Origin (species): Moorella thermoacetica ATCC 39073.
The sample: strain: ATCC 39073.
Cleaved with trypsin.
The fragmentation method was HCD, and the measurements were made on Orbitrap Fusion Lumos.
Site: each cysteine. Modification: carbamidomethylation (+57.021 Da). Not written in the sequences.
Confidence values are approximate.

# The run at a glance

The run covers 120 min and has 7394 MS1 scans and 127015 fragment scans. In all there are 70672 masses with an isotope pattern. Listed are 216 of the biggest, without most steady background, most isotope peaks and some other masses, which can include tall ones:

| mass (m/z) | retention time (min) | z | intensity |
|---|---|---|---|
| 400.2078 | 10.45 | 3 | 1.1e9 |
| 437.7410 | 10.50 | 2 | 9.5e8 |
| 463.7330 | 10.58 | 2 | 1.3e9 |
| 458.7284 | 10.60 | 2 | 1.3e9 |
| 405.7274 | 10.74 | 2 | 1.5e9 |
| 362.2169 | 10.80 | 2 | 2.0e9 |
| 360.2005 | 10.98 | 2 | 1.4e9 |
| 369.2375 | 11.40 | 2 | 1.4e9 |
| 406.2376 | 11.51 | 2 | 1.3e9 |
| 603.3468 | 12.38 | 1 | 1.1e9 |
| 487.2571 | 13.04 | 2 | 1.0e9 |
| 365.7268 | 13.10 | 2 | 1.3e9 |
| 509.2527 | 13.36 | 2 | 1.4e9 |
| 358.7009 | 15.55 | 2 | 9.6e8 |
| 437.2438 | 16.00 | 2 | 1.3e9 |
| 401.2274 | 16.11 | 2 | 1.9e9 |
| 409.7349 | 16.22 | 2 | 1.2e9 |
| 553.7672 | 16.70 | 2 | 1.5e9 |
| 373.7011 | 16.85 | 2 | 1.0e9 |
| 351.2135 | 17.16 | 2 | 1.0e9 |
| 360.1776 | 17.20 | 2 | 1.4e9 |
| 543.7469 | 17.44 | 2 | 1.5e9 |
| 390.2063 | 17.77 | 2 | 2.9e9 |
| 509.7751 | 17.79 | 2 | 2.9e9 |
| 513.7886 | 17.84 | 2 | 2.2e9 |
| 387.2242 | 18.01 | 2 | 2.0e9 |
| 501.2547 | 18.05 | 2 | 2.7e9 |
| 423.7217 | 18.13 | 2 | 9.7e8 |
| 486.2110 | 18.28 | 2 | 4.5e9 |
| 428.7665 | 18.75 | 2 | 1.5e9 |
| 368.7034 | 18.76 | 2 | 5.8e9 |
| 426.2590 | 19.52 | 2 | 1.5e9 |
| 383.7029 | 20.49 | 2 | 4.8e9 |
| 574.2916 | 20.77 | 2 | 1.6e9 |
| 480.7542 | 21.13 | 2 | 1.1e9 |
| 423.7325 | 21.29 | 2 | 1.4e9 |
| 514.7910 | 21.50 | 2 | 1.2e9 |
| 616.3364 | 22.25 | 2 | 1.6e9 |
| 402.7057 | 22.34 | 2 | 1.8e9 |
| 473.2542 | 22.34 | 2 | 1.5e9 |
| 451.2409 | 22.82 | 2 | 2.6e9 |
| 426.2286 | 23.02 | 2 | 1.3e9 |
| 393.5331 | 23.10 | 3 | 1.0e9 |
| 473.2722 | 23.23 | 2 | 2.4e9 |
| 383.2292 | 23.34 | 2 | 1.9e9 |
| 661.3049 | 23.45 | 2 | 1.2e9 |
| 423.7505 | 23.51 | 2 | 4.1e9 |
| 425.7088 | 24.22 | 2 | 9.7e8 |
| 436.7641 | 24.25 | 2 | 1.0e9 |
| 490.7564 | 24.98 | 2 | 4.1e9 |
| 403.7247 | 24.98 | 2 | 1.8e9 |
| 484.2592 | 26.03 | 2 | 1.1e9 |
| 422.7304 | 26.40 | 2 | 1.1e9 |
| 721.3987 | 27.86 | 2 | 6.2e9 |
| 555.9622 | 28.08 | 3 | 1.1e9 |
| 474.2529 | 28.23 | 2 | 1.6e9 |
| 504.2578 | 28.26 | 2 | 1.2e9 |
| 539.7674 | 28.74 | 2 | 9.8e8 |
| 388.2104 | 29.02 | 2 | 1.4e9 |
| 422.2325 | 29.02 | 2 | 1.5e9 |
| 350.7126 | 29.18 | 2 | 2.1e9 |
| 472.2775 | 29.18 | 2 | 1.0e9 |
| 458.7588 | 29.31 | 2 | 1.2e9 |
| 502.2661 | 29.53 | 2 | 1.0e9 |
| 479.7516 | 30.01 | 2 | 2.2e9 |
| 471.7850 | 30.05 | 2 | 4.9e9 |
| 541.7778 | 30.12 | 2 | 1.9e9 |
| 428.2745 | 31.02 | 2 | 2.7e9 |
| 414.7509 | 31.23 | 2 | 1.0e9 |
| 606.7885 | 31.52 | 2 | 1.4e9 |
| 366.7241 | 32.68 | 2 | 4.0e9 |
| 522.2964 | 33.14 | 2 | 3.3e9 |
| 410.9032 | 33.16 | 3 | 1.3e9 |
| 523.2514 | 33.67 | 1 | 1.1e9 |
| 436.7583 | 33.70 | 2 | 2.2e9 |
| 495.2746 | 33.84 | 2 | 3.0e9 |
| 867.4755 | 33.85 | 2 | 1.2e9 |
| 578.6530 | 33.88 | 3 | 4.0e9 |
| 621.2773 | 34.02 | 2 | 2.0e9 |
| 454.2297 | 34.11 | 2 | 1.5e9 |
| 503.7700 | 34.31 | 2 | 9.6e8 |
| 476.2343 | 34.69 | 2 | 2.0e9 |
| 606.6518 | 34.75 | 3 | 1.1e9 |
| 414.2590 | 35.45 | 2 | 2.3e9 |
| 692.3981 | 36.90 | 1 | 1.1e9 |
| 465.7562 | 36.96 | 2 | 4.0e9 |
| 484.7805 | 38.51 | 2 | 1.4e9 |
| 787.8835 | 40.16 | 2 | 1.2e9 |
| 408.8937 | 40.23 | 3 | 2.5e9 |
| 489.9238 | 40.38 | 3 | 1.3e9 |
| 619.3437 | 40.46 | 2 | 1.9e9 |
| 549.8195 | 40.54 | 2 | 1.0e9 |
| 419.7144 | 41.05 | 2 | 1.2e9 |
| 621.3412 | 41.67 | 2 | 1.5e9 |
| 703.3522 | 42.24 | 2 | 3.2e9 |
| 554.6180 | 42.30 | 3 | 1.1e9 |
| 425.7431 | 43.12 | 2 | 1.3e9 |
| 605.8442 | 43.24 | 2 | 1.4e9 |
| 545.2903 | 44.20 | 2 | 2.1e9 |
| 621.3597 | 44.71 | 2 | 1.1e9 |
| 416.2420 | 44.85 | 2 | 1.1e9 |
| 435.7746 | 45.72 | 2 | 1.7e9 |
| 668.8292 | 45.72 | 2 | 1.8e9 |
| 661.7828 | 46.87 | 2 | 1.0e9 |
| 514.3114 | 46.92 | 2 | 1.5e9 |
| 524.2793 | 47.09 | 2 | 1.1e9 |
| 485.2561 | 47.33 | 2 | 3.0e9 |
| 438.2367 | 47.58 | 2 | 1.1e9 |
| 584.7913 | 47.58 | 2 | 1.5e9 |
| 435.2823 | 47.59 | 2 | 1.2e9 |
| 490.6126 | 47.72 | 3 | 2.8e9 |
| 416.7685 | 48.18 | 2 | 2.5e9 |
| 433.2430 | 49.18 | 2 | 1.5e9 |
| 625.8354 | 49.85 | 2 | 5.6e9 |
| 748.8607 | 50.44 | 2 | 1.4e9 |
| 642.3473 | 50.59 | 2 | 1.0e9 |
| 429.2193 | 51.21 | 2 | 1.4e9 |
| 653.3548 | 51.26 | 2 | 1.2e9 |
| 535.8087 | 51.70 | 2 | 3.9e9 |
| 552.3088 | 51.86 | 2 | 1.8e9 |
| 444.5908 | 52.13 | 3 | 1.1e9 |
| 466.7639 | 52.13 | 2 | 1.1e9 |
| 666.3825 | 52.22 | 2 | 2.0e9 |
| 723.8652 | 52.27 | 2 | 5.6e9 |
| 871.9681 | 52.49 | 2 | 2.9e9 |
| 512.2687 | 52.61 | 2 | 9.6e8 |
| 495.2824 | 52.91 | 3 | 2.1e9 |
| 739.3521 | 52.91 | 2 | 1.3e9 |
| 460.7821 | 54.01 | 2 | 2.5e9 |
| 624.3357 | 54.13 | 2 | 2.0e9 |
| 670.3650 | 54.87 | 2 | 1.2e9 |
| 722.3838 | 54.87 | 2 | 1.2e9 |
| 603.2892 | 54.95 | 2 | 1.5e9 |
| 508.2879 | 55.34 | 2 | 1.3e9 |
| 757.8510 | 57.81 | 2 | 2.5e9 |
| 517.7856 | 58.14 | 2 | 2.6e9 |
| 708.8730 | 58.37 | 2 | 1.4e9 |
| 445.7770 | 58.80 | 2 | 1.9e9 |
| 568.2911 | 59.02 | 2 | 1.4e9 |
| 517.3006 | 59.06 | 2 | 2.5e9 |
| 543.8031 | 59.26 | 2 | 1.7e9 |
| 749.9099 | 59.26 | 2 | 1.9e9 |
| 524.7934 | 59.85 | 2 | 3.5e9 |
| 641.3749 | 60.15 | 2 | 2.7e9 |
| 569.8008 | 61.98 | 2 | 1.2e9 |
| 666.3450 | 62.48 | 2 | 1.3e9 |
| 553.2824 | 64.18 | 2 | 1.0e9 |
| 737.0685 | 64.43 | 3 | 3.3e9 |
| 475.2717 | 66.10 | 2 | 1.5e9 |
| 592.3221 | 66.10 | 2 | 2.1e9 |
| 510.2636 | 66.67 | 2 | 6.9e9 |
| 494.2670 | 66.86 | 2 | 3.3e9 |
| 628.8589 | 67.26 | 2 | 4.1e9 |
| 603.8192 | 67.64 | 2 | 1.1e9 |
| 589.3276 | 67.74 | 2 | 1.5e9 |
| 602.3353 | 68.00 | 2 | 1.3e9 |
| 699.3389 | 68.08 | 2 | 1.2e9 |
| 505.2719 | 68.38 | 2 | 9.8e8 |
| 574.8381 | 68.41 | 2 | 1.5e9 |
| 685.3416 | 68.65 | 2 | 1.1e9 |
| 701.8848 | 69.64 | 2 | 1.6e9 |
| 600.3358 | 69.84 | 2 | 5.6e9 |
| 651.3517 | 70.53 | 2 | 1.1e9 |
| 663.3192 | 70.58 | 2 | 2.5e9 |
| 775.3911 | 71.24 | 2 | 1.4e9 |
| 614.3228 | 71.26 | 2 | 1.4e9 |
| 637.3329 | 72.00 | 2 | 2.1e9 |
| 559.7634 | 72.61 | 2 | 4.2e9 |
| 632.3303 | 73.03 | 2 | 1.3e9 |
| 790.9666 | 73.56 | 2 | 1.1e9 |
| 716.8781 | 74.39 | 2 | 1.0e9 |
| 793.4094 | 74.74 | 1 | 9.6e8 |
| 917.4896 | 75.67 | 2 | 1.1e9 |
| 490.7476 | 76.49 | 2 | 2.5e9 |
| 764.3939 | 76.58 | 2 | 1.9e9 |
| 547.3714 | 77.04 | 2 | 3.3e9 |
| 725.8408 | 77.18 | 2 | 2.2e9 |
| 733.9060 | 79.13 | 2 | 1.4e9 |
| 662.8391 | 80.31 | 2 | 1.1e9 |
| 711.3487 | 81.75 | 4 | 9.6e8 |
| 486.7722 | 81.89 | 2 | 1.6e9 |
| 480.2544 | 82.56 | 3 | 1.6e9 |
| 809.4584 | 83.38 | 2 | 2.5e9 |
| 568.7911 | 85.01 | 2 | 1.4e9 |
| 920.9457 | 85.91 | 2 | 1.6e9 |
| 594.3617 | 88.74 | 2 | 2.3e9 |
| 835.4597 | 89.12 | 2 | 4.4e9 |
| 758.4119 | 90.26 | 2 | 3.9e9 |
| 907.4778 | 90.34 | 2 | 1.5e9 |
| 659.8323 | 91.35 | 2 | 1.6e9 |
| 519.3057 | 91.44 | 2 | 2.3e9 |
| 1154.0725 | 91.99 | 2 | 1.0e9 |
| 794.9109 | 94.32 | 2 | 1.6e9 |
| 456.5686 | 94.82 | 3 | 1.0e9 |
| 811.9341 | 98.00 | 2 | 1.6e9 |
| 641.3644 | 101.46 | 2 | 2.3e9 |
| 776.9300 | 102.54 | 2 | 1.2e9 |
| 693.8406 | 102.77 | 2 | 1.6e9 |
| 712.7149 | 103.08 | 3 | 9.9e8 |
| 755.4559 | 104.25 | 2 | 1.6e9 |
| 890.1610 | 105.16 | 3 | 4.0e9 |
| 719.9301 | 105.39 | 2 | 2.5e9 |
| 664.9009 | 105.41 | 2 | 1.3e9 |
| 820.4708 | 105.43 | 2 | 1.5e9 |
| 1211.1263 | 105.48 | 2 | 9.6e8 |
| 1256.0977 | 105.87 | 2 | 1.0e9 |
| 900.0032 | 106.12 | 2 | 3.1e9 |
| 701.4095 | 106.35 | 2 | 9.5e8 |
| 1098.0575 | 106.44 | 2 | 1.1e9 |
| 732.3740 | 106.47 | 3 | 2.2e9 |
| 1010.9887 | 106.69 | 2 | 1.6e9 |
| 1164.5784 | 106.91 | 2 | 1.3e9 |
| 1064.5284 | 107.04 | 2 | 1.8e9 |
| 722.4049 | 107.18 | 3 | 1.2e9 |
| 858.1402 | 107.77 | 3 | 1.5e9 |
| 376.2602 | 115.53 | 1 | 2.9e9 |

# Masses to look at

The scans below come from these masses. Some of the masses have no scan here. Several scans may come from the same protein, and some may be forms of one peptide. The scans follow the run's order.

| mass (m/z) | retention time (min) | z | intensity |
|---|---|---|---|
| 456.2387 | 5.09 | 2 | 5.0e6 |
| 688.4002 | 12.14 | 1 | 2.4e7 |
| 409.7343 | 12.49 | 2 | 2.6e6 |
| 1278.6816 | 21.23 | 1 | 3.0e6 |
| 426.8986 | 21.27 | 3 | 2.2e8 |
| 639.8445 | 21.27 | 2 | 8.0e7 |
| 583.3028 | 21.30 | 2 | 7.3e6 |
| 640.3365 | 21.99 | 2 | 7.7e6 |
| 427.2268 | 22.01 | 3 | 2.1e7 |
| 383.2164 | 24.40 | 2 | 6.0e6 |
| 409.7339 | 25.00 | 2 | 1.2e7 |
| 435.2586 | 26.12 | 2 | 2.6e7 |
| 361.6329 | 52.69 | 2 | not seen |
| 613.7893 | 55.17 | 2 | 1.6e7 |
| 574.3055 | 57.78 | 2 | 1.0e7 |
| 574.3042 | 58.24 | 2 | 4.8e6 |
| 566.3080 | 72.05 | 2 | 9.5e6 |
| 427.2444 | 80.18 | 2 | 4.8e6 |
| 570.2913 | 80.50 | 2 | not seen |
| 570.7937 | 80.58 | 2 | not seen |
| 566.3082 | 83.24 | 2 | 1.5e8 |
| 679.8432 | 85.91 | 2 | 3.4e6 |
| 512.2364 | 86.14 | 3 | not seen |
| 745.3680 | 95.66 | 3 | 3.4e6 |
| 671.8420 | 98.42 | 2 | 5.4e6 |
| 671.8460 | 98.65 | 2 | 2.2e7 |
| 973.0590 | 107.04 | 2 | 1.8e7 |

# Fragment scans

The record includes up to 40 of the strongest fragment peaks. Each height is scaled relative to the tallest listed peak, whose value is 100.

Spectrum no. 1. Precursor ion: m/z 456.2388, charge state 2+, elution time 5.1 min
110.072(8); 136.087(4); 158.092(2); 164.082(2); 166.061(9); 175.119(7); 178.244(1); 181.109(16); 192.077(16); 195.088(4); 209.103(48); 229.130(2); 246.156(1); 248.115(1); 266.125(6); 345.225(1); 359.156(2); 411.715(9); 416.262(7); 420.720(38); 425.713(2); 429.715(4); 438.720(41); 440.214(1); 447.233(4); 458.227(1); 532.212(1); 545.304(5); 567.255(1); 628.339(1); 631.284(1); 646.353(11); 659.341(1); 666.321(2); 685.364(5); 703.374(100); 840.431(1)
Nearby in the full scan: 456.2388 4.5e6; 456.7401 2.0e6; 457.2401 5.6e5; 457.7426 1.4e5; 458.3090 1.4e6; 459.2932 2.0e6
Ranking:
1. AHVQETAR	60%
Identified fragments:
110.072: imm H
158.092: y(1)-NH3
175.119: y(1)
181.109: a(2)
209.103: b(2)
229.130: y(2)-NH3
246.156: y(2)
359.156: int(QET)
411.715: y(7)-H2O++
420.720: y(7)++
447.233: precursor-H2O++
458.227: int(VQET)
666.321: b(6)
685.364: y(6)-H2O
703.374: y(6)
840.431: y(7)

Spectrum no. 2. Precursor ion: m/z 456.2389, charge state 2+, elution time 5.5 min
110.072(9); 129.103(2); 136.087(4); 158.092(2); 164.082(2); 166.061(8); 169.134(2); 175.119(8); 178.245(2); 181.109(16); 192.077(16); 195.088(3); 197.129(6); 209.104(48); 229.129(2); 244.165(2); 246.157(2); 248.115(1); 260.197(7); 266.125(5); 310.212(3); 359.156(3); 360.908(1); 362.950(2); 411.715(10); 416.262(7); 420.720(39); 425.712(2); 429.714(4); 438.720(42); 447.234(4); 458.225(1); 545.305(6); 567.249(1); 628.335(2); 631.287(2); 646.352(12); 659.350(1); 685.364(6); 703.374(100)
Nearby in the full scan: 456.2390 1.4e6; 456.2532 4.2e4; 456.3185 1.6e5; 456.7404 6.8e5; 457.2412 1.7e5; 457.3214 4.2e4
Ranking:
1. AHVQETAR	55%
Identified fragments:
110.072: imm H
158.092: y(1)-NH3
175.119: y(1)
181.109: a(2)
209.104: b(2)
229.129: y(2)-NH3
246.157: y(2)
359.156: int(QET)
411.715: y(7)-H2O++
420.720: y(7)++
447.234: precursor-H2O++
458.225: int(VQET)
685.364: y(6)-H2O
703.374: y(6)

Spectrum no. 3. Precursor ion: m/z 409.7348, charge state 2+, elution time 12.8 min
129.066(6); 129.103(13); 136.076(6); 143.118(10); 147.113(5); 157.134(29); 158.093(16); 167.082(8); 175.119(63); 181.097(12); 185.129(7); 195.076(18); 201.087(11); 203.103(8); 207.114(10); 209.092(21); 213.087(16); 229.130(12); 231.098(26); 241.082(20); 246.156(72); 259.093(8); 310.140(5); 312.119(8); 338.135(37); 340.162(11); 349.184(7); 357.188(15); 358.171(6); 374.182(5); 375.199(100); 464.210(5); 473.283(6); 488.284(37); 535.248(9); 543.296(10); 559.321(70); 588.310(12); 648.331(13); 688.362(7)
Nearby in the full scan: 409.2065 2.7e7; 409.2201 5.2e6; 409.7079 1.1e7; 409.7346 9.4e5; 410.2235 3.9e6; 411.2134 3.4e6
Ranking:
1. KFPPAMK	65%
2. KAMELAR	5%
More than one peptide fits the precursor and some of the fragments.
Identified fragments (top candidate):
129.103: y(1)-H2O
147.113: y(1)
349.184: y(3)
543.296: y(5)

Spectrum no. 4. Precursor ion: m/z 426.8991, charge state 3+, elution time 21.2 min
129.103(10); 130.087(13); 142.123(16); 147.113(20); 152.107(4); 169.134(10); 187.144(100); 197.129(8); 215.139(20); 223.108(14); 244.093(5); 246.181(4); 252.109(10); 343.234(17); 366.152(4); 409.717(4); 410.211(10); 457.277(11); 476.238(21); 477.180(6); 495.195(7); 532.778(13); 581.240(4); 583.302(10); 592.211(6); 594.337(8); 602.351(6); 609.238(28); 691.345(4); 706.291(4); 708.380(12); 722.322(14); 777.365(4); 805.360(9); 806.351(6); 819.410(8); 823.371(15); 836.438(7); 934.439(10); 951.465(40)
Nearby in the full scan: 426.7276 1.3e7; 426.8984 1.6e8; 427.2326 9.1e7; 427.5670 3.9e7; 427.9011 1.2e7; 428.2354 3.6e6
Ranking:
1. ITIDQNHNPVK	99%
Identified fragments:
129.103: y(1)-H2O
130.087: y(1)-NH3
147.113: y(1)
187.144: a(2)
197.129: b(2)-H2O
215.139: b(2)
244.093: int(DQ)
246.181: y(2)
252.109: int(NH)
343.234: y(3)
366.152: int(NHN)
410.211: y(7)-NH3++
457.277: y(4)
476.238: y(8)++
495.195: int(DQNH)
532.778: y(9)++
583.302: y(10)++
594.337: y(5)
708.380: y(6)
819.410: y(7)-NH3
836.438: y(7)
934.439: y(8)-NH3
951.465: y(8)

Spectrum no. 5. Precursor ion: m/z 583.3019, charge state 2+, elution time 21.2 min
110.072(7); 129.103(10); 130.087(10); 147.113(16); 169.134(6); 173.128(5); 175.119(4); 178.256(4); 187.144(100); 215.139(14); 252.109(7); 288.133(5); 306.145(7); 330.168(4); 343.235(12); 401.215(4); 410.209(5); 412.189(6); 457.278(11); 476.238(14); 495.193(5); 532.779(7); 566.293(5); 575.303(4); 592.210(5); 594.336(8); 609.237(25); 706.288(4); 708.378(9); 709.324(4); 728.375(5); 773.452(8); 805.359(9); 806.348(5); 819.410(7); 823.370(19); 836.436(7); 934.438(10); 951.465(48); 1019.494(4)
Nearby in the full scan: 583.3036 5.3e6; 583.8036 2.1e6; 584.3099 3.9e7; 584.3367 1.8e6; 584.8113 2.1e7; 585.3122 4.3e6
Against scan 4, the neutral mass is about 113.09 Da lighter. The two peak together, so the shorter may have broken off the longer in the ion source. Shared peaks include that scan's y(3), y(4), y(5), y(6), y(7), y(8), y(8)++ and y(9)++.
Ranking:
1. TIDQNHNPVK	99%
Identified fragments:
110.072: imm H
129.103: y(1)-H2O
130.087: y(1)-NH3
147.113: y(1)
187.144: a(2)
215.139: b(2)
252.109: int(NH)
330.168: b(3)
343.235: y(3)
410.209: y(7)-NH3++
412.189: b(7)++
457.278: y(4)
476.238: y(8)++
495.193: int(DQNH)
532.779: y(9)++
594.336: y(5)
708.378: y(6)
709.324: b(6)
805.359: b(7)-H2O
806.348: b(7)-NH3
819.410: y(7)-NH3
823.370: b(7)
836.436: y(7)
934.438: y(8)-NH3
951.465: y(8)
1019.494: b(9)

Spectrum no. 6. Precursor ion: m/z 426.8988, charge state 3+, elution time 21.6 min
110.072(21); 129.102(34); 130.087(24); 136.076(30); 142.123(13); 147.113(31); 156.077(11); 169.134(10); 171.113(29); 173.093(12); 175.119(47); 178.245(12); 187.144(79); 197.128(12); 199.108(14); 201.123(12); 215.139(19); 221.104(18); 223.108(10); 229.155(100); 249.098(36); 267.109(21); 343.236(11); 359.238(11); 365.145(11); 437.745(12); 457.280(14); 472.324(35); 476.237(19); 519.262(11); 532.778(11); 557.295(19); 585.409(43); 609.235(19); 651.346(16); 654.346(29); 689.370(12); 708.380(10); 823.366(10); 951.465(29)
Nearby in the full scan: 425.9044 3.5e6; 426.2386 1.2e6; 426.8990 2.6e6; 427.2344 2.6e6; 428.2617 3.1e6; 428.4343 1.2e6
The same precursor as scan 4 and at about the same time. Recurring here: that scan's b(2), y(1), y(3), y(4), y(6), y(8), y(8)++ and y(9)++.
Ranking:
1. ITIDQNHNPVK	99%
Identified fragments:
110.072: imm H
129.102: y(1)-H2O
130.087: y(1)-NH3
147.113: y(1)
187.144: a(2)
197.128: b(2)-H2O
215.139: b(2)
229.155: y(2)-NH3
343.236: y(3)
457.280: y(4)
476.237: y(8)++
532.778: y(9)++
708.380: y(6)
951.465: y(8)

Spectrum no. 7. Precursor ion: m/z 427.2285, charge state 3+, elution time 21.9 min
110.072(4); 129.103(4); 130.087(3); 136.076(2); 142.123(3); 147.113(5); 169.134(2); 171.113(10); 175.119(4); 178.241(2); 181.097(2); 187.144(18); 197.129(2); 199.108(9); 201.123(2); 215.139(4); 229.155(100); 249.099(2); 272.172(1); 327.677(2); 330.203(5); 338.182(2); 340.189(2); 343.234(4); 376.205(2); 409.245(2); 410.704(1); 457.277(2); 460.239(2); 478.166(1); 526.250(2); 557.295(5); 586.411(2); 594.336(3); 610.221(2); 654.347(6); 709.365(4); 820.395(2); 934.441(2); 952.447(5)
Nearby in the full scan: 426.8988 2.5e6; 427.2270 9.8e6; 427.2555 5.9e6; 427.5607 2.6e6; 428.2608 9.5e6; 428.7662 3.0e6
Against scan 4, the neutral mass is about 0.99 Da heavier. The peaks in common include scan 4's b(2), y(1), y(3), y(4) and y(5). Moved by the same mass: scan 4's y(6) to 709.365, y(8) to 952.447.
Ranking:
1. ITIDQN[+0.9840]HNPVK	95%
Identified fragments:
110.072: imm H
129.103: y(1)-H2O
130.087: y(1)-NH3
147.113: y(1)
187.144: a(2)
197.129: b(2)-H2O
215.139: b(2)
229.155: y(2)-NH3
343.234: y(3)
410.704: y(7)-NH3++
457.277: y(4)
594.336: y(5)
709.365: y(6)
820.395: y(7)-NH3
934.441: y(8)-H2O
952.447: y(8)

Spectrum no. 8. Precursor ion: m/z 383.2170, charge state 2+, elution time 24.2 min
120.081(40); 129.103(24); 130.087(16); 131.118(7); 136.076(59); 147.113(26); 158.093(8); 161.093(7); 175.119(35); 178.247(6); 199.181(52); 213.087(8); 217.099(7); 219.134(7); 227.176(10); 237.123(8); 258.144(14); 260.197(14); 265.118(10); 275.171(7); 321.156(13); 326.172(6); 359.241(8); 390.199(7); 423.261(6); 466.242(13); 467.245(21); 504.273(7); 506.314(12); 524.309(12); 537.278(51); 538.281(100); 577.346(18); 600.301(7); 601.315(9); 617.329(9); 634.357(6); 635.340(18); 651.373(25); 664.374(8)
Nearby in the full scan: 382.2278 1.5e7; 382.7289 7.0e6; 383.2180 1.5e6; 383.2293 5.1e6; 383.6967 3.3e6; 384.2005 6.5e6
Ranking:
1. TSAFLAR	99%
Identified fragments:
120.081: imm F
158.093: y(1)-NH3
161.093: a(2)
175.119: y(1)
359.241: y(3)
506.314: y(4)
577.346: y(5)
664.374: y(6)

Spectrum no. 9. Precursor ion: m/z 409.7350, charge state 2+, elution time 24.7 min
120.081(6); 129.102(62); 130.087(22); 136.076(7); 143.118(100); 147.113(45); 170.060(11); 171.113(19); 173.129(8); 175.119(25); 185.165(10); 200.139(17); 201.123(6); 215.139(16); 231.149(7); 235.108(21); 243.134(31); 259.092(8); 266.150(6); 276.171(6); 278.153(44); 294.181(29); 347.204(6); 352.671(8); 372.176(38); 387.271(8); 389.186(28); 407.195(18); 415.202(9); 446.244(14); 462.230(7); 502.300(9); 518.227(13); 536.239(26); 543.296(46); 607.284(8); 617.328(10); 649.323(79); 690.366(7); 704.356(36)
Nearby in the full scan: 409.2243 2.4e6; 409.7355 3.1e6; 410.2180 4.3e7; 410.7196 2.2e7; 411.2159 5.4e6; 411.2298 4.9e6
Ranking:
1. KFPPAMK	99%
Identified fragments:
120.081: imm F
129.102: y(1)-H2O
130.087: y(1)-NH3
147.113: y(1)
266.150: int(PPA)
276.171: b(2)
278.153: y(2)
446.244: y(4)
543.296: y(5)
690.366: y(6)
Looks chimeric with: ISDDVIR, charge 2, m/z 409.22; its peaks: y(1) 175.119, b(2) 201.123, y(3) 387.271, y(4) 502.300, y(5) 617.328, y(6) 704.356

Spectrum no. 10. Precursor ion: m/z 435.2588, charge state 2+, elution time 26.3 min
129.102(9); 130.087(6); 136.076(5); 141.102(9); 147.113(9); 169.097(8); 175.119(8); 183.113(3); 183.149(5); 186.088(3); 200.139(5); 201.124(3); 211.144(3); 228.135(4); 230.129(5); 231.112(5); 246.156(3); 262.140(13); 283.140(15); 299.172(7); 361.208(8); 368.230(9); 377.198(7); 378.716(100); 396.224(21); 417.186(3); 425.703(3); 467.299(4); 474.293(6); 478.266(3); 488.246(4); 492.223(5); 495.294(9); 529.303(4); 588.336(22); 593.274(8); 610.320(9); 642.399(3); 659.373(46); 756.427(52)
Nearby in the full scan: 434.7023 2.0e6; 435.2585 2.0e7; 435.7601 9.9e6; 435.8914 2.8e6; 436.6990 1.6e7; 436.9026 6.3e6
Ranking:
1. IPANLVDK	99%
Identified fragments:
129.102: y(1)-H2O
130.087: y(1)-NH3
141.102: int(PA-CO)
147.113: y(1)
169.097: int(PA)
183.149: a(2)
186.088: int(AN)
200.139: int(NL-CO)
211.144: b(2)
228.135: int(NL)
262.140: y(2)
283.140: int(PAN)
299.172: int(ANL)
361.208: y(3)
368.230: a(4)
378.716: y(7)++
396.224: b(4)
474.293: y(4)
495.294: int(PANLV)
588.336: y(5)
610.320: int(PANLVD)
659.373: y(6)
756.427: y(7)

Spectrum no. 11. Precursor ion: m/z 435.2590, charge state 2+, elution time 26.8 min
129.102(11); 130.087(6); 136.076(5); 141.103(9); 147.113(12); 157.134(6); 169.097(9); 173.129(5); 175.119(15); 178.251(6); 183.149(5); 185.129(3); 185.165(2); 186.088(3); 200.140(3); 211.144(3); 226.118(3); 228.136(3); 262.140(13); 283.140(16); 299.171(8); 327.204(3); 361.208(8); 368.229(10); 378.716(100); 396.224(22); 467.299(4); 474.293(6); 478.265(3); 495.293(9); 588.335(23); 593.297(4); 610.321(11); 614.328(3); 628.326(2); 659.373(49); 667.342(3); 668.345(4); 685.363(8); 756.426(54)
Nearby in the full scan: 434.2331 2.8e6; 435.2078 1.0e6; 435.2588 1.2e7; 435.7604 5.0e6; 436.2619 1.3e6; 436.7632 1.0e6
Same precursor as scan 10 and at about the same time. The peaks in common include scan 10's y(1), y(2), y(3), y(4), y(5), y(6), y(7) and y(7)++.
Ranking:
1. IPANLVDK	99%
Identified fragments:
129.102: y(1)-H2O
130.087: y(1)-NH3
141.103: int(PA-CO)
147.113: y(1)
169.097: int(PA)
183.149: a(2)
186.088: int(AN)
200.140: int(NL-CO)
211.144: b(2)
228.136: int(NL)
262.140: y(2)
283.140: int(PAN)
299.171: int(ANL)
327.204: int(NLV)
361.208: y(3)
368.229: a(4)
378.716: y(7)++
396.224: b(4)
474.293: y(4)
495.293: int(PANLV)
588.335: y(5)
610.321: int(PANLVD)
659.373: y(6)
756.426: y(7)

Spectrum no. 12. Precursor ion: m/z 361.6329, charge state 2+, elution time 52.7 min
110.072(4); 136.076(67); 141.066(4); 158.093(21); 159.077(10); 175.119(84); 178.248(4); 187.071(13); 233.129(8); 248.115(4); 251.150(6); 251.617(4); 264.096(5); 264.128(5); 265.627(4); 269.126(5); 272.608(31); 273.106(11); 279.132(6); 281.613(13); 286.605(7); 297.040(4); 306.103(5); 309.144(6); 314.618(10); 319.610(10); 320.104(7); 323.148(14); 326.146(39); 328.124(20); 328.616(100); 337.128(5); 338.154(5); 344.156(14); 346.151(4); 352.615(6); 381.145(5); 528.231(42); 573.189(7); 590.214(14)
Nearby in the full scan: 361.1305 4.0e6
Ranking: none found

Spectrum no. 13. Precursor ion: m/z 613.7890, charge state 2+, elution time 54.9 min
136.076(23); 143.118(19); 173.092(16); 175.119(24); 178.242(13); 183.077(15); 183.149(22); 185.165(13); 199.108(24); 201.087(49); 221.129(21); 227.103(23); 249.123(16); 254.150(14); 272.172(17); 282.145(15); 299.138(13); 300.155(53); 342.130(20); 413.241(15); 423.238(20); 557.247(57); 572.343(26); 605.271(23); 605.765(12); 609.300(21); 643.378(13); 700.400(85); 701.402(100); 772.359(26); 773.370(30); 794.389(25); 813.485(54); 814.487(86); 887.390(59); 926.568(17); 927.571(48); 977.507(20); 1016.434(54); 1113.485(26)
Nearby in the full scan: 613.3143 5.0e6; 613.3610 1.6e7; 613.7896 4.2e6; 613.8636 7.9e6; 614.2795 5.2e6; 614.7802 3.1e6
Ranking:
1. IPEDYADTFR	99%
Identified fragments:
136.076: imm Y
175.119: y(1)
183.149: a(2)
342.130: int(PED)
423.238: y(3)
557.247: y(9)++
605.271: precursor-NH3++
609.300: y(5)
772.359: y(6)
887.390: y(7)
1016.434: y(8)
1113.485: y(9)
Looks chimeric with: EAVILGAGPTGLK, charge 2, m/z 613.36; its peaks: b(2) 201.087, b(3) 300.155, b(4) 413.241, y(6) 572.343, y(7) 643.378, y(8) 700.400, y(9) 813.485, y(10) 926.568

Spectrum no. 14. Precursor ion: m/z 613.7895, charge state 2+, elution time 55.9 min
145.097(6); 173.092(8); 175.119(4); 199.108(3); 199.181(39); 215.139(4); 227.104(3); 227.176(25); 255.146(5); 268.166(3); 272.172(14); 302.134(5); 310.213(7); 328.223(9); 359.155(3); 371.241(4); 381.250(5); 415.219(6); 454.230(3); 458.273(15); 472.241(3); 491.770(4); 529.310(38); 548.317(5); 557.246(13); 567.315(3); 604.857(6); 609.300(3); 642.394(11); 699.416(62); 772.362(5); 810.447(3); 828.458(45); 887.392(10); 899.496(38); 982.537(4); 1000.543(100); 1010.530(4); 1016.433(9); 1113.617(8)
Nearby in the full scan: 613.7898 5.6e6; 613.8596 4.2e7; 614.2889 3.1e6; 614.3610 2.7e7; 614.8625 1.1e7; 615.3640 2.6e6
The same precursor as scan 13. Shared peaks include that scan's y(1), y(5), y(6), y(7), y(8) and y(9)++.
Ranking:
1. IPEDYADTFR	90%
Identified fragments:
175.119: y(1)
557.246: y(9)++
609.300: y(5)
772.362: y(6)
887.392: y(7)
1016.433: y(8)
Looks chimeric with: ILTAEGIASVPR, charge 2, m/z 613.86; its peaks: b(2) 227.176, y(2) 272.172, b(3) 328.223, y(3) 371.241, y(4) 458.273, y(5) 529.310, y(6) 642.394, y(7) 699.416, y(8) 828.458, y(9) 899.496, y(10) 1000.543

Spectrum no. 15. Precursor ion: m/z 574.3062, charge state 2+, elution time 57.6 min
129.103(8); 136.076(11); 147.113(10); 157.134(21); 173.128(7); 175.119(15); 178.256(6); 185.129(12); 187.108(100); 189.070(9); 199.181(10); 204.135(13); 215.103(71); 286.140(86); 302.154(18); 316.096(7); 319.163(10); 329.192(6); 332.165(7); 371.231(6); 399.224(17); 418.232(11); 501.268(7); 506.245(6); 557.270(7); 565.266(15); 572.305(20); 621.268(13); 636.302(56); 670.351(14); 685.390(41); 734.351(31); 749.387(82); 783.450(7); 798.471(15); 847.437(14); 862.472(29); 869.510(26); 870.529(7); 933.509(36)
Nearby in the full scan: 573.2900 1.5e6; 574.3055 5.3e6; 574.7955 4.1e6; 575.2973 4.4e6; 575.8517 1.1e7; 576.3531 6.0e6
Ranking:
1. DVAIIAM[+15.9949]VDGK	99%
Identified fragments:
129.103: y(1)-H2O
147.113: y(1)
157.134: int(AI-CO)
185.129: int(AI)
187.108: a(2)
204.135: y(2)
215.103: b(2)
286.140: b(3)
319.163: y(3)
332.165: int(IAM[+15.9949])
371.231: a(4)
399.224: b(4)
418.232: y(4)
501.268: y(5)-CH4SO
565.266: y(5)
572.305: y(6)-CH4SO
636.302: y(6)
685.390: y(7)-CH4SO
749.387: y(7)
798.471: y(8)-CH4SO
862.472: y(8)
869.510: y(9)-CH4SO
933.509: y(9)

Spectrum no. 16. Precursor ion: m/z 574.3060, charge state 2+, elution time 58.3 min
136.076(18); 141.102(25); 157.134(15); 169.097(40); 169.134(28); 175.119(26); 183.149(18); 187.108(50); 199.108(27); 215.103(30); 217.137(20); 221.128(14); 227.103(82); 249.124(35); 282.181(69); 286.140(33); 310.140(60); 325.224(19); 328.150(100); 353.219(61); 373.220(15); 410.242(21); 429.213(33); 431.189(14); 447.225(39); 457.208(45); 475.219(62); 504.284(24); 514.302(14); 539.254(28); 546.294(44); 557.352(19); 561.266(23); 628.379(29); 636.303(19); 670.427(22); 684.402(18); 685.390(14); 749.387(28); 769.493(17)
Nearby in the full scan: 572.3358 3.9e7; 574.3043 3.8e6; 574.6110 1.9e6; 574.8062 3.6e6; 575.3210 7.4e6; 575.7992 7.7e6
The same precursor as scan 15. The peaks in common include scan 15's b(2), b(3), y(6) and y(7).
Ranking:
1. DVAIIAM[+15.9949]VDGK	90%
Identified fragments:
187.108: a(2)
215.103: b(2)
286.140: b(3)
310.140: y(6)-NH3++
636.303: y(6)
685.390: y(7)-CH4SO
749.387: y(7)

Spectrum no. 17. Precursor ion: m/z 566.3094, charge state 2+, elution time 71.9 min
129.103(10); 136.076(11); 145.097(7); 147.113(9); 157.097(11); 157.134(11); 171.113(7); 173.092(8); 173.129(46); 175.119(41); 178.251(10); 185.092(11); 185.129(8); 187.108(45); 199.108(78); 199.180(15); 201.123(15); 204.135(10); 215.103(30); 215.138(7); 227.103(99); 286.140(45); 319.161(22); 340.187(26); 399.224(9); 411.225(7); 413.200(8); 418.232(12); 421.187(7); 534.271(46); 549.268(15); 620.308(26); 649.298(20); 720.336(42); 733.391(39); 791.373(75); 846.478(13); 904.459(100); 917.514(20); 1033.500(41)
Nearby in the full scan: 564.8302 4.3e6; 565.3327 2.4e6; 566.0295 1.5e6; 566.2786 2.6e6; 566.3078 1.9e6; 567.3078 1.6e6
Relative to scan 16, this peptide measures about 15.99 Da lighter. Recurring here: scan 16's b(2) and b(3). Moved by the same mass: scan 16's y(6) to 620.308, y(7) to 733.391.
Ranking:
1. DVAIIAMVDGK	99%
Identified fragments:
129.103: y(1)-H2O
147.113: y(1)
187.108: a(2)
204.135: y(2)
215.103: b(2)
286.140: b(3)
319.161: y(3)
399.224: b(4)
418.232: y(4)
549.268: y(5)
620.308: y(6)
733.391: y(7)
846.478: y(8)
917.514: y(9)

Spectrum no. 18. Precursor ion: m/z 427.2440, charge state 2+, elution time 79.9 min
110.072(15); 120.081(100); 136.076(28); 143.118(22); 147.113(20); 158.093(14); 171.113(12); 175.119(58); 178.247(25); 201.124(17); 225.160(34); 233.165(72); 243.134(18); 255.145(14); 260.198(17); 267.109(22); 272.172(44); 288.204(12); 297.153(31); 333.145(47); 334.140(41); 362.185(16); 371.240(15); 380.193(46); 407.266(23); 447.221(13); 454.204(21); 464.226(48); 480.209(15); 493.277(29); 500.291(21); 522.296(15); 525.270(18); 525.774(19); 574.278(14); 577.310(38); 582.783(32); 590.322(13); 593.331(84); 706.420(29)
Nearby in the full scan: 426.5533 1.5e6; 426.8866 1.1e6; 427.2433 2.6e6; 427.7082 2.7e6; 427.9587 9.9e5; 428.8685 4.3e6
Ranking:
1. FLADFLK	99%
Identified fragments:
120.081: imm F
147.113: y(1)
233.165: a(2)
260.198: y(2)
334.140: int(ADF)
407.266: y(3)
447.221: b(4)
522.296: y(4)
593.331: y(5)
706.420: y(6)

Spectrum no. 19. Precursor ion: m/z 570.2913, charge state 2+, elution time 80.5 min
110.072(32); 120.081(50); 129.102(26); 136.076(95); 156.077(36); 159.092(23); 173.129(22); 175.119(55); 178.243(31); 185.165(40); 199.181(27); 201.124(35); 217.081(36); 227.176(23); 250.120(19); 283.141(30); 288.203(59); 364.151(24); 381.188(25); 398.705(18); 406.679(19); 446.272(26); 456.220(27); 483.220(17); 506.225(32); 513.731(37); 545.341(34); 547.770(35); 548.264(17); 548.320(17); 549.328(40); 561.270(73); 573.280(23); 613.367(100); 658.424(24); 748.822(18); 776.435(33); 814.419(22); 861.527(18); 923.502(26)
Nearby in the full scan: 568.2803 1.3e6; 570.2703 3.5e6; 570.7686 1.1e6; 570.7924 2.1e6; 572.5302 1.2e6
Ranking:
1. TDFYPLDIR	85%
Identified fragments:
120.081: imm F
136.076: imm Y
175.119: y(1)
217.081: b(2)
288.203: y(2)
364.151: b(3)
613.367: y(5)
776.435: y(6)
923.502: y(7)

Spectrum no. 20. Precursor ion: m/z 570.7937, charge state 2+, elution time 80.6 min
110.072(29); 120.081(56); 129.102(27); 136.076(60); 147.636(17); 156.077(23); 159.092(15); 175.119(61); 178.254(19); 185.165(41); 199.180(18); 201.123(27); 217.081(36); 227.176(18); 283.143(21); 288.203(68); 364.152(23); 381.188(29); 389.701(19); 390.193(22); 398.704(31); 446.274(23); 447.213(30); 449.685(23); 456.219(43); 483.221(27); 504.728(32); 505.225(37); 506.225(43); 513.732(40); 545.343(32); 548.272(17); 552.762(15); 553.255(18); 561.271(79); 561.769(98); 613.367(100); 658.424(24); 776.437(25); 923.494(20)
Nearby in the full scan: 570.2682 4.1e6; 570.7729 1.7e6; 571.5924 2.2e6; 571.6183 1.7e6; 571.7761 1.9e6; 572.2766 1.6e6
Ranking:
1. TDFYPLDIR with an M+1 precursor	99%
Identified fragments:
120.081: imm F
136.076: imm Y
175.119: y(1)
217.081: b(2)
288.203: y(2)
364.152: b(3)
561.769: precursor-NH3++
613.367: y(5)
776.437: y(6)
923.494: y(7)

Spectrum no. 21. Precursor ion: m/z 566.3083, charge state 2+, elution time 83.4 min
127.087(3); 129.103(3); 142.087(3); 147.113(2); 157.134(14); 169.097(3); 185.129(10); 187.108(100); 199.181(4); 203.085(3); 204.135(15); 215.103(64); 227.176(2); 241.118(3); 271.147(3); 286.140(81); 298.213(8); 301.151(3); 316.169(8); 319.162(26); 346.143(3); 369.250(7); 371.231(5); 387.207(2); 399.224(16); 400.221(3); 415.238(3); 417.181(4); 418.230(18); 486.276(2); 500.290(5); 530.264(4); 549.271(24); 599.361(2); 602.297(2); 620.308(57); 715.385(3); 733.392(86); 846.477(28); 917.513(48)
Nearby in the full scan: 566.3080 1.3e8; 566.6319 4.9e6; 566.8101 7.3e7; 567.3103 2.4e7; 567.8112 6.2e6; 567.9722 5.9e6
Same precursor as scan 17, but 11 min later. Shared peaks include scan 17's y(2), y(3), y(4), y(5), y(6), y(7), y(8) and y(9).
Ranking:
1. DVAIIAMVDGK	99%
Identified fragments:
129.103: y(1)-H2O
147.113: y(1)
157.134: int(AI-CO)
185.129: int(AI)
187.108: a(2)
199.181: int(II-CO)
203.085: int(AM)
204.135: y(2)
215.103: b(2)
227.176: int(II)
286.140: b(3)
298.213: int(AII)
301.151: y(3)-H2O
316.169: int(IAM)
319.162: y(3)
346.143: int(MVD)
369.250: int(AIIA)
371.231: a(4)
399.224: b(4)
400.221: y(4)-H2O
415.238: int(IAMV)
417.181: int(AMVD)
418.230: y(4)
549.271: y(5)
602.297: y(6)-H2O
620.308: y(6)
715.385: y(7)-H2O
733.392: y(7)
846.477: y(8)
917.513: y(9)

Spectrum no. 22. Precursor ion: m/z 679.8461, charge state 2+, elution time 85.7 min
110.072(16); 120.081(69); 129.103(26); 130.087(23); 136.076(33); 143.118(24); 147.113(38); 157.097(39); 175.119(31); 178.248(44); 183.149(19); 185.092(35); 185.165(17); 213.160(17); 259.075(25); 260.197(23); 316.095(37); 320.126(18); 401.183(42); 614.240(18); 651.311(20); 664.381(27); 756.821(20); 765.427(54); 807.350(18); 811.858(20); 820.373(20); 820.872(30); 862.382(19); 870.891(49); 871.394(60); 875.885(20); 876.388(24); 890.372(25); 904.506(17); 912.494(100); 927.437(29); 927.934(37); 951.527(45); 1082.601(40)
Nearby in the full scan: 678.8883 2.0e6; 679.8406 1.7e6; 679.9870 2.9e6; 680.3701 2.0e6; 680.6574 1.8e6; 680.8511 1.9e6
Ranking:
1. EM[+15.9949]GIFTSAFLAR	90%
Identified fragments:
120.081: imm F
175.119: y(1)
259.075: b(2)-H2O
316.095: b(3)-H2O
664.381: y(6)
765.427: y(7)
912.494: y(8)
1082.601: y(10)

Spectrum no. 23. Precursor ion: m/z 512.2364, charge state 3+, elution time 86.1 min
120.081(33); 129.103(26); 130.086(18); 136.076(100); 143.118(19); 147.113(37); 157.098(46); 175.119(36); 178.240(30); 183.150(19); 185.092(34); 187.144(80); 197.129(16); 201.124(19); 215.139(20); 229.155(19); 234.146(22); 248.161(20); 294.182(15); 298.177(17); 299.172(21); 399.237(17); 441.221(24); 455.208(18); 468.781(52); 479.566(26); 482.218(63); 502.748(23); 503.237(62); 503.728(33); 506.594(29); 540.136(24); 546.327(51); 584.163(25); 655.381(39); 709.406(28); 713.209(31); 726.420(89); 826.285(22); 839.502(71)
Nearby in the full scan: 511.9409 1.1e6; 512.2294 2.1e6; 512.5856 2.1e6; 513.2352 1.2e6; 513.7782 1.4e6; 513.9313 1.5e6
Ranking: unknown

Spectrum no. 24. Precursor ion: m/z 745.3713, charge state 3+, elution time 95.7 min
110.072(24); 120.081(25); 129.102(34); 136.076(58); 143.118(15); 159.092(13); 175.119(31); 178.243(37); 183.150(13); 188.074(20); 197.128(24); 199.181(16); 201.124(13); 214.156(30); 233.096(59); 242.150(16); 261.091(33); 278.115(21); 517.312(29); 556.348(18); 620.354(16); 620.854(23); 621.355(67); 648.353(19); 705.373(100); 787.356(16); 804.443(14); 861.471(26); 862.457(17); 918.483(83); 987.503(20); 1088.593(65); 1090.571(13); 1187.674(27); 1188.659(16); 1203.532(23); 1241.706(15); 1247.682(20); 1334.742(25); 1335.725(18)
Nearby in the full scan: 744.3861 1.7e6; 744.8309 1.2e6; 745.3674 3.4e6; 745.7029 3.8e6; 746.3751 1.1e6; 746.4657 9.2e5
Ranking:
1. METGGWTHFVGIGGVGMSALAR	90%
Identified fragments:
110.072: imm H
120.081: imm F
159.092: imm W
175.119: y(1)
233.096: a(2)
261.091: b(2)
517.312: y(5)
648.353: y(6)
705.373: y(7)
804.443: y(8)
861.471: y(9)
918.483: y(10)
987.503: y(20)++
1088.593: y(12)
1187.674: y(13)
1203.532: b(11)
1334.742: y(14)

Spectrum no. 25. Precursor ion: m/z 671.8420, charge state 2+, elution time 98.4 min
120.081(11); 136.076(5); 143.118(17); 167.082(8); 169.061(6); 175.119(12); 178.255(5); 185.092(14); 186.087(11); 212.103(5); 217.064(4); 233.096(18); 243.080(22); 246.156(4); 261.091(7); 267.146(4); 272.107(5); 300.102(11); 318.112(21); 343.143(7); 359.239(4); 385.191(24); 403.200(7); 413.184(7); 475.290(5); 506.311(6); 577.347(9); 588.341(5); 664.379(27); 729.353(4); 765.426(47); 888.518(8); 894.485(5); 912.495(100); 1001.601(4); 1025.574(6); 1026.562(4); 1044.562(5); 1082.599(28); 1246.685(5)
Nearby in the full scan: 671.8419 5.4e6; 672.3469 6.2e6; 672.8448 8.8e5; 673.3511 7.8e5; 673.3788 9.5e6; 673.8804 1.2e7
Against scan 22, this peptide measures about 16.01 Da lighter. The peaks in common include that scan's y(1), y(6), y(7), y(8) and y(10).
Ranking:
1. EMGIFTSAFLAR	90%
Identified fragments:
120.081: imm F
175.119: y(1)
233.096: a(2)
243.080: b(2)-H2O
246.156: y(2)
261.091: b(2)
300.102: b(3)-H2O
318.112: b(3)
359.239: y(3)
413.184: b(4)-H2O
506.311: y(4)
577.347: y(5)
664.379: y(6)
765.426: y(7)
894.485: y(8)-H2O
912.495: y(8)
1025.574: y(9)
1082.599: y(10)

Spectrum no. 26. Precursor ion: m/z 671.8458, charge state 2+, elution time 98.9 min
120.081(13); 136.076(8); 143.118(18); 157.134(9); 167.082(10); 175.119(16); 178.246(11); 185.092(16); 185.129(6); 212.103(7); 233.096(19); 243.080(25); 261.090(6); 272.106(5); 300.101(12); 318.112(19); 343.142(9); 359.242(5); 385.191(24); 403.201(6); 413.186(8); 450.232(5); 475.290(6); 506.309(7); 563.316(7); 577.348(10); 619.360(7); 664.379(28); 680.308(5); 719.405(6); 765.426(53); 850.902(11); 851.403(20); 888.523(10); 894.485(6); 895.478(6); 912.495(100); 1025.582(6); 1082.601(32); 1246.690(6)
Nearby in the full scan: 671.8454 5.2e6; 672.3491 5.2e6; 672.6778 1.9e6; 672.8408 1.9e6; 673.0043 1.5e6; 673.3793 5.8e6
Same precursor as scan 25. Shared peaks include that scan's y(3), y(4), y(5), y(6), y(7), y(8), y(9) and y(10).
Ranking:
1. EMGIFTSAFLAR	99%
Identified fragments:
120.081: imm F
157.134: int(LA-CO)
175.119: y(1)
185.129: int(LA)
233.096: a(2)
243.080: b(2)-H2O
261.090: b(2)
300.101: b(3)-H2O
318.112: b(3)
359.242: y(3)
413.186: b(4)-H2O
506.309: y(4)
577.348: y(5)
664.379: y(6)
765.426: y(7)
894.485: y(8)-H2O
912.495: y(8)
1025.582: y(9)
1082.601: y(10)

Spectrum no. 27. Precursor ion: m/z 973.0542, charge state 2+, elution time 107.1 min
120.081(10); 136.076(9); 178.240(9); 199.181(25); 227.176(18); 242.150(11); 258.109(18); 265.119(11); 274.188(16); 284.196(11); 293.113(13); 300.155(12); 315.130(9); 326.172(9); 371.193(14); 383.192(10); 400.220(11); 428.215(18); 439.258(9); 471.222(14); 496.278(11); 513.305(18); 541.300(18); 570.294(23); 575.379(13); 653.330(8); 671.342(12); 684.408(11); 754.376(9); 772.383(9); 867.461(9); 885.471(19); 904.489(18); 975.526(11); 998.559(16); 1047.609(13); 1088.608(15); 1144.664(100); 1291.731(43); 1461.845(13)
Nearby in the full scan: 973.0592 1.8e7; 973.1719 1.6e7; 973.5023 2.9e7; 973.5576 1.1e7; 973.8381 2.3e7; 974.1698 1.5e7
Ranking:
1. ILGEAGIFPPEFVTTLIK	90%
Identified fragments:
120.081: imm F
199.181: a(2)
227.176: b(2)
242.150: int(AGI)
258.109: int(GEA)
284.196: b(3)
300.155: int(LGE)
315.130: int(GEAG)
371.193: int(LGEA)
471.222: int(FPPE)
513.305: a(6)
541.300: b(6)
570.294: int(PPEFV)
575.379: y(5)
671.342: int(PPEFVT)
1047.609: y(9)
1144.664: y(10)
1291.731: y(11)
1461.845: y(13)

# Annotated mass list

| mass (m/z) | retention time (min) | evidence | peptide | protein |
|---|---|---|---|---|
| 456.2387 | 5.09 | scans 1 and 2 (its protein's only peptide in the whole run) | AHVQETAR (uncertain) | Conjugal transfer protein (A0AAC9MTW7), if the peptide is right (rests on one peptide) |
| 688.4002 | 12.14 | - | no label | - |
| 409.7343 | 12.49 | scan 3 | KFPPAMK (uncertain) | ECF transporter S component (Q2RGT6), if the peptide is right |
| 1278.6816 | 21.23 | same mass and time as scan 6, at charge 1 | ITIDQNHNPVK | Amino acid/amide ABC transporter substrate-binding protein, HAAT family (Q2RFK5) |
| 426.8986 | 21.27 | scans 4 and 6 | ITIDQNHNPVK | Amino acid/amide ABC transporter substrate-binding protein, HAAT family (Q2RFK5) |
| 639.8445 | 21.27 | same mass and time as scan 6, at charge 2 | ITIDQNHNPVK | Amino acid/amide ABC transporter substrate-binding protein, HAAT family (Q2RFK5) |
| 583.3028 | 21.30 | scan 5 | TIDQNHNPVK | Amino acid/amide ABC transporter substrate-binding protein, HAAT family (Q2RFK5) |
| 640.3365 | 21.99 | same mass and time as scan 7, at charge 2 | ITIDQN[+0.9840]HNPVK | Amino acid/amide ABC transporter substrate-binding protein, HAAT family (Q2RFK5) |
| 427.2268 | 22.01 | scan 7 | ITIDQN[+0.9840]HNPVK | Amino acid/amide ABC transporter substrate-binding protein, HAAT family (Q2RFK5) |
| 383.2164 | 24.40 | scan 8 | TSAFLAR | ECF transporter S component (Q2RGT6) |
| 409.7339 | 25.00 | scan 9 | KFPPAMK | ECF transporter S component (Q2RGT6) |
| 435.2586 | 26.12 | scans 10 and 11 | IPANLVDK | ECF transporter S component (Q2RGT6) |
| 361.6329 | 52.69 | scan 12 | no label | - |
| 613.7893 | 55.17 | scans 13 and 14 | IPEDYADTFR | DUF86 domain-containing protein (Q2RM18) |
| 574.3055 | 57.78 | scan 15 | DVAIIAM[+15.9949]VDGK | Amino acid/amide ABC transporter substrate-binding protein, HAAT family (Q2RFK5) |
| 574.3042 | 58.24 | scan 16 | DVAIIAM[+15.9949]VDGK | Amino acid/amide ABC transporter substrate-binding protein, HAAT family (Q2RFK5) |
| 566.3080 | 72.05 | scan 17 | DVAIIAMVDGK | Amino acid/amide ABC transporter substrate-binding protein, HAAT family (Q2RFK5) |
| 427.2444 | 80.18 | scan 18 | FLADFLK | Heterodisulfide reductase subunit A-like protein (Q2RGD0) |
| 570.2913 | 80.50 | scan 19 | TDFYPLDIR | Heterodisulfide reductase subunit A-like protein (Q2RGD0) |
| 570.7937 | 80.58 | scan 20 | TDFYPLDIR with an M+1 precursor | Heterodisulfide reductase subunit A-like protein (Q2RGD0) |
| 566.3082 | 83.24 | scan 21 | DVAIIAMVDGK | Amino acid/amide ABC transporter substrate-binding protein, HAAT family (Q2RFK5) |
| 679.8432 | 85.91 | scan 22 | EM[+15.9949]GIFTSAFLAR | ECF transporter S component (Q2RGT6) |
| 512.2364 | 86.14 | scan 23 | no label | - |
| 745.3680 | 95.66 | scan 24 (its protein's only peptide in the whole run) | METGGWTHFVGIGGVGMSALAR | murC (rests on one peptide) |
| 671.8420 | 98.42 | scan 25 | EMGIFTSAFLAR | ECF transporter S component (Q2RGT6) |
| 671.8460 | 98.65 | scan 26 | EMGIFTSAFLAR | ECF transporter S component (Q2RGT6) |
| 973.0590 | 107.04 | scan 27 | ILGEAGIFPPEFVTTLIK | DUF86 domain-containing protein (Q2RM18) |

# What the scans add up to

- Scans 4, 5, 6, 7, 15, 16, 17 and 21: 3 peptides of Amino acid/amide ABC transporter substrate-binding protein, HAAT family (Moth_2502, Q2RFK5). These scans cover residues 369-390 of its 399 residues.
- Scans 8, 9, 10, 11, 22, 25 and 26: 4 peptides of ECF transporter S component (Moth_2057, Q2RGT6). These scans cover residues 140-159 and 172-178 of its 184 residues. Scan 3 may belong here too.
- Scans 13, 14 and 27: 2 peptides of DUF86 domain-containing protein (Moth_0186, Q2RM18). These scans cover residues 71-98 of its 149 residues.
- Scans 18, 19 and 20: 2 peptides of Heterodisulfide reductase subunit A-like protein (Moth_2220, Q2RGD0). These scans cover residues 55-61 and 93-101 of its 125 residues.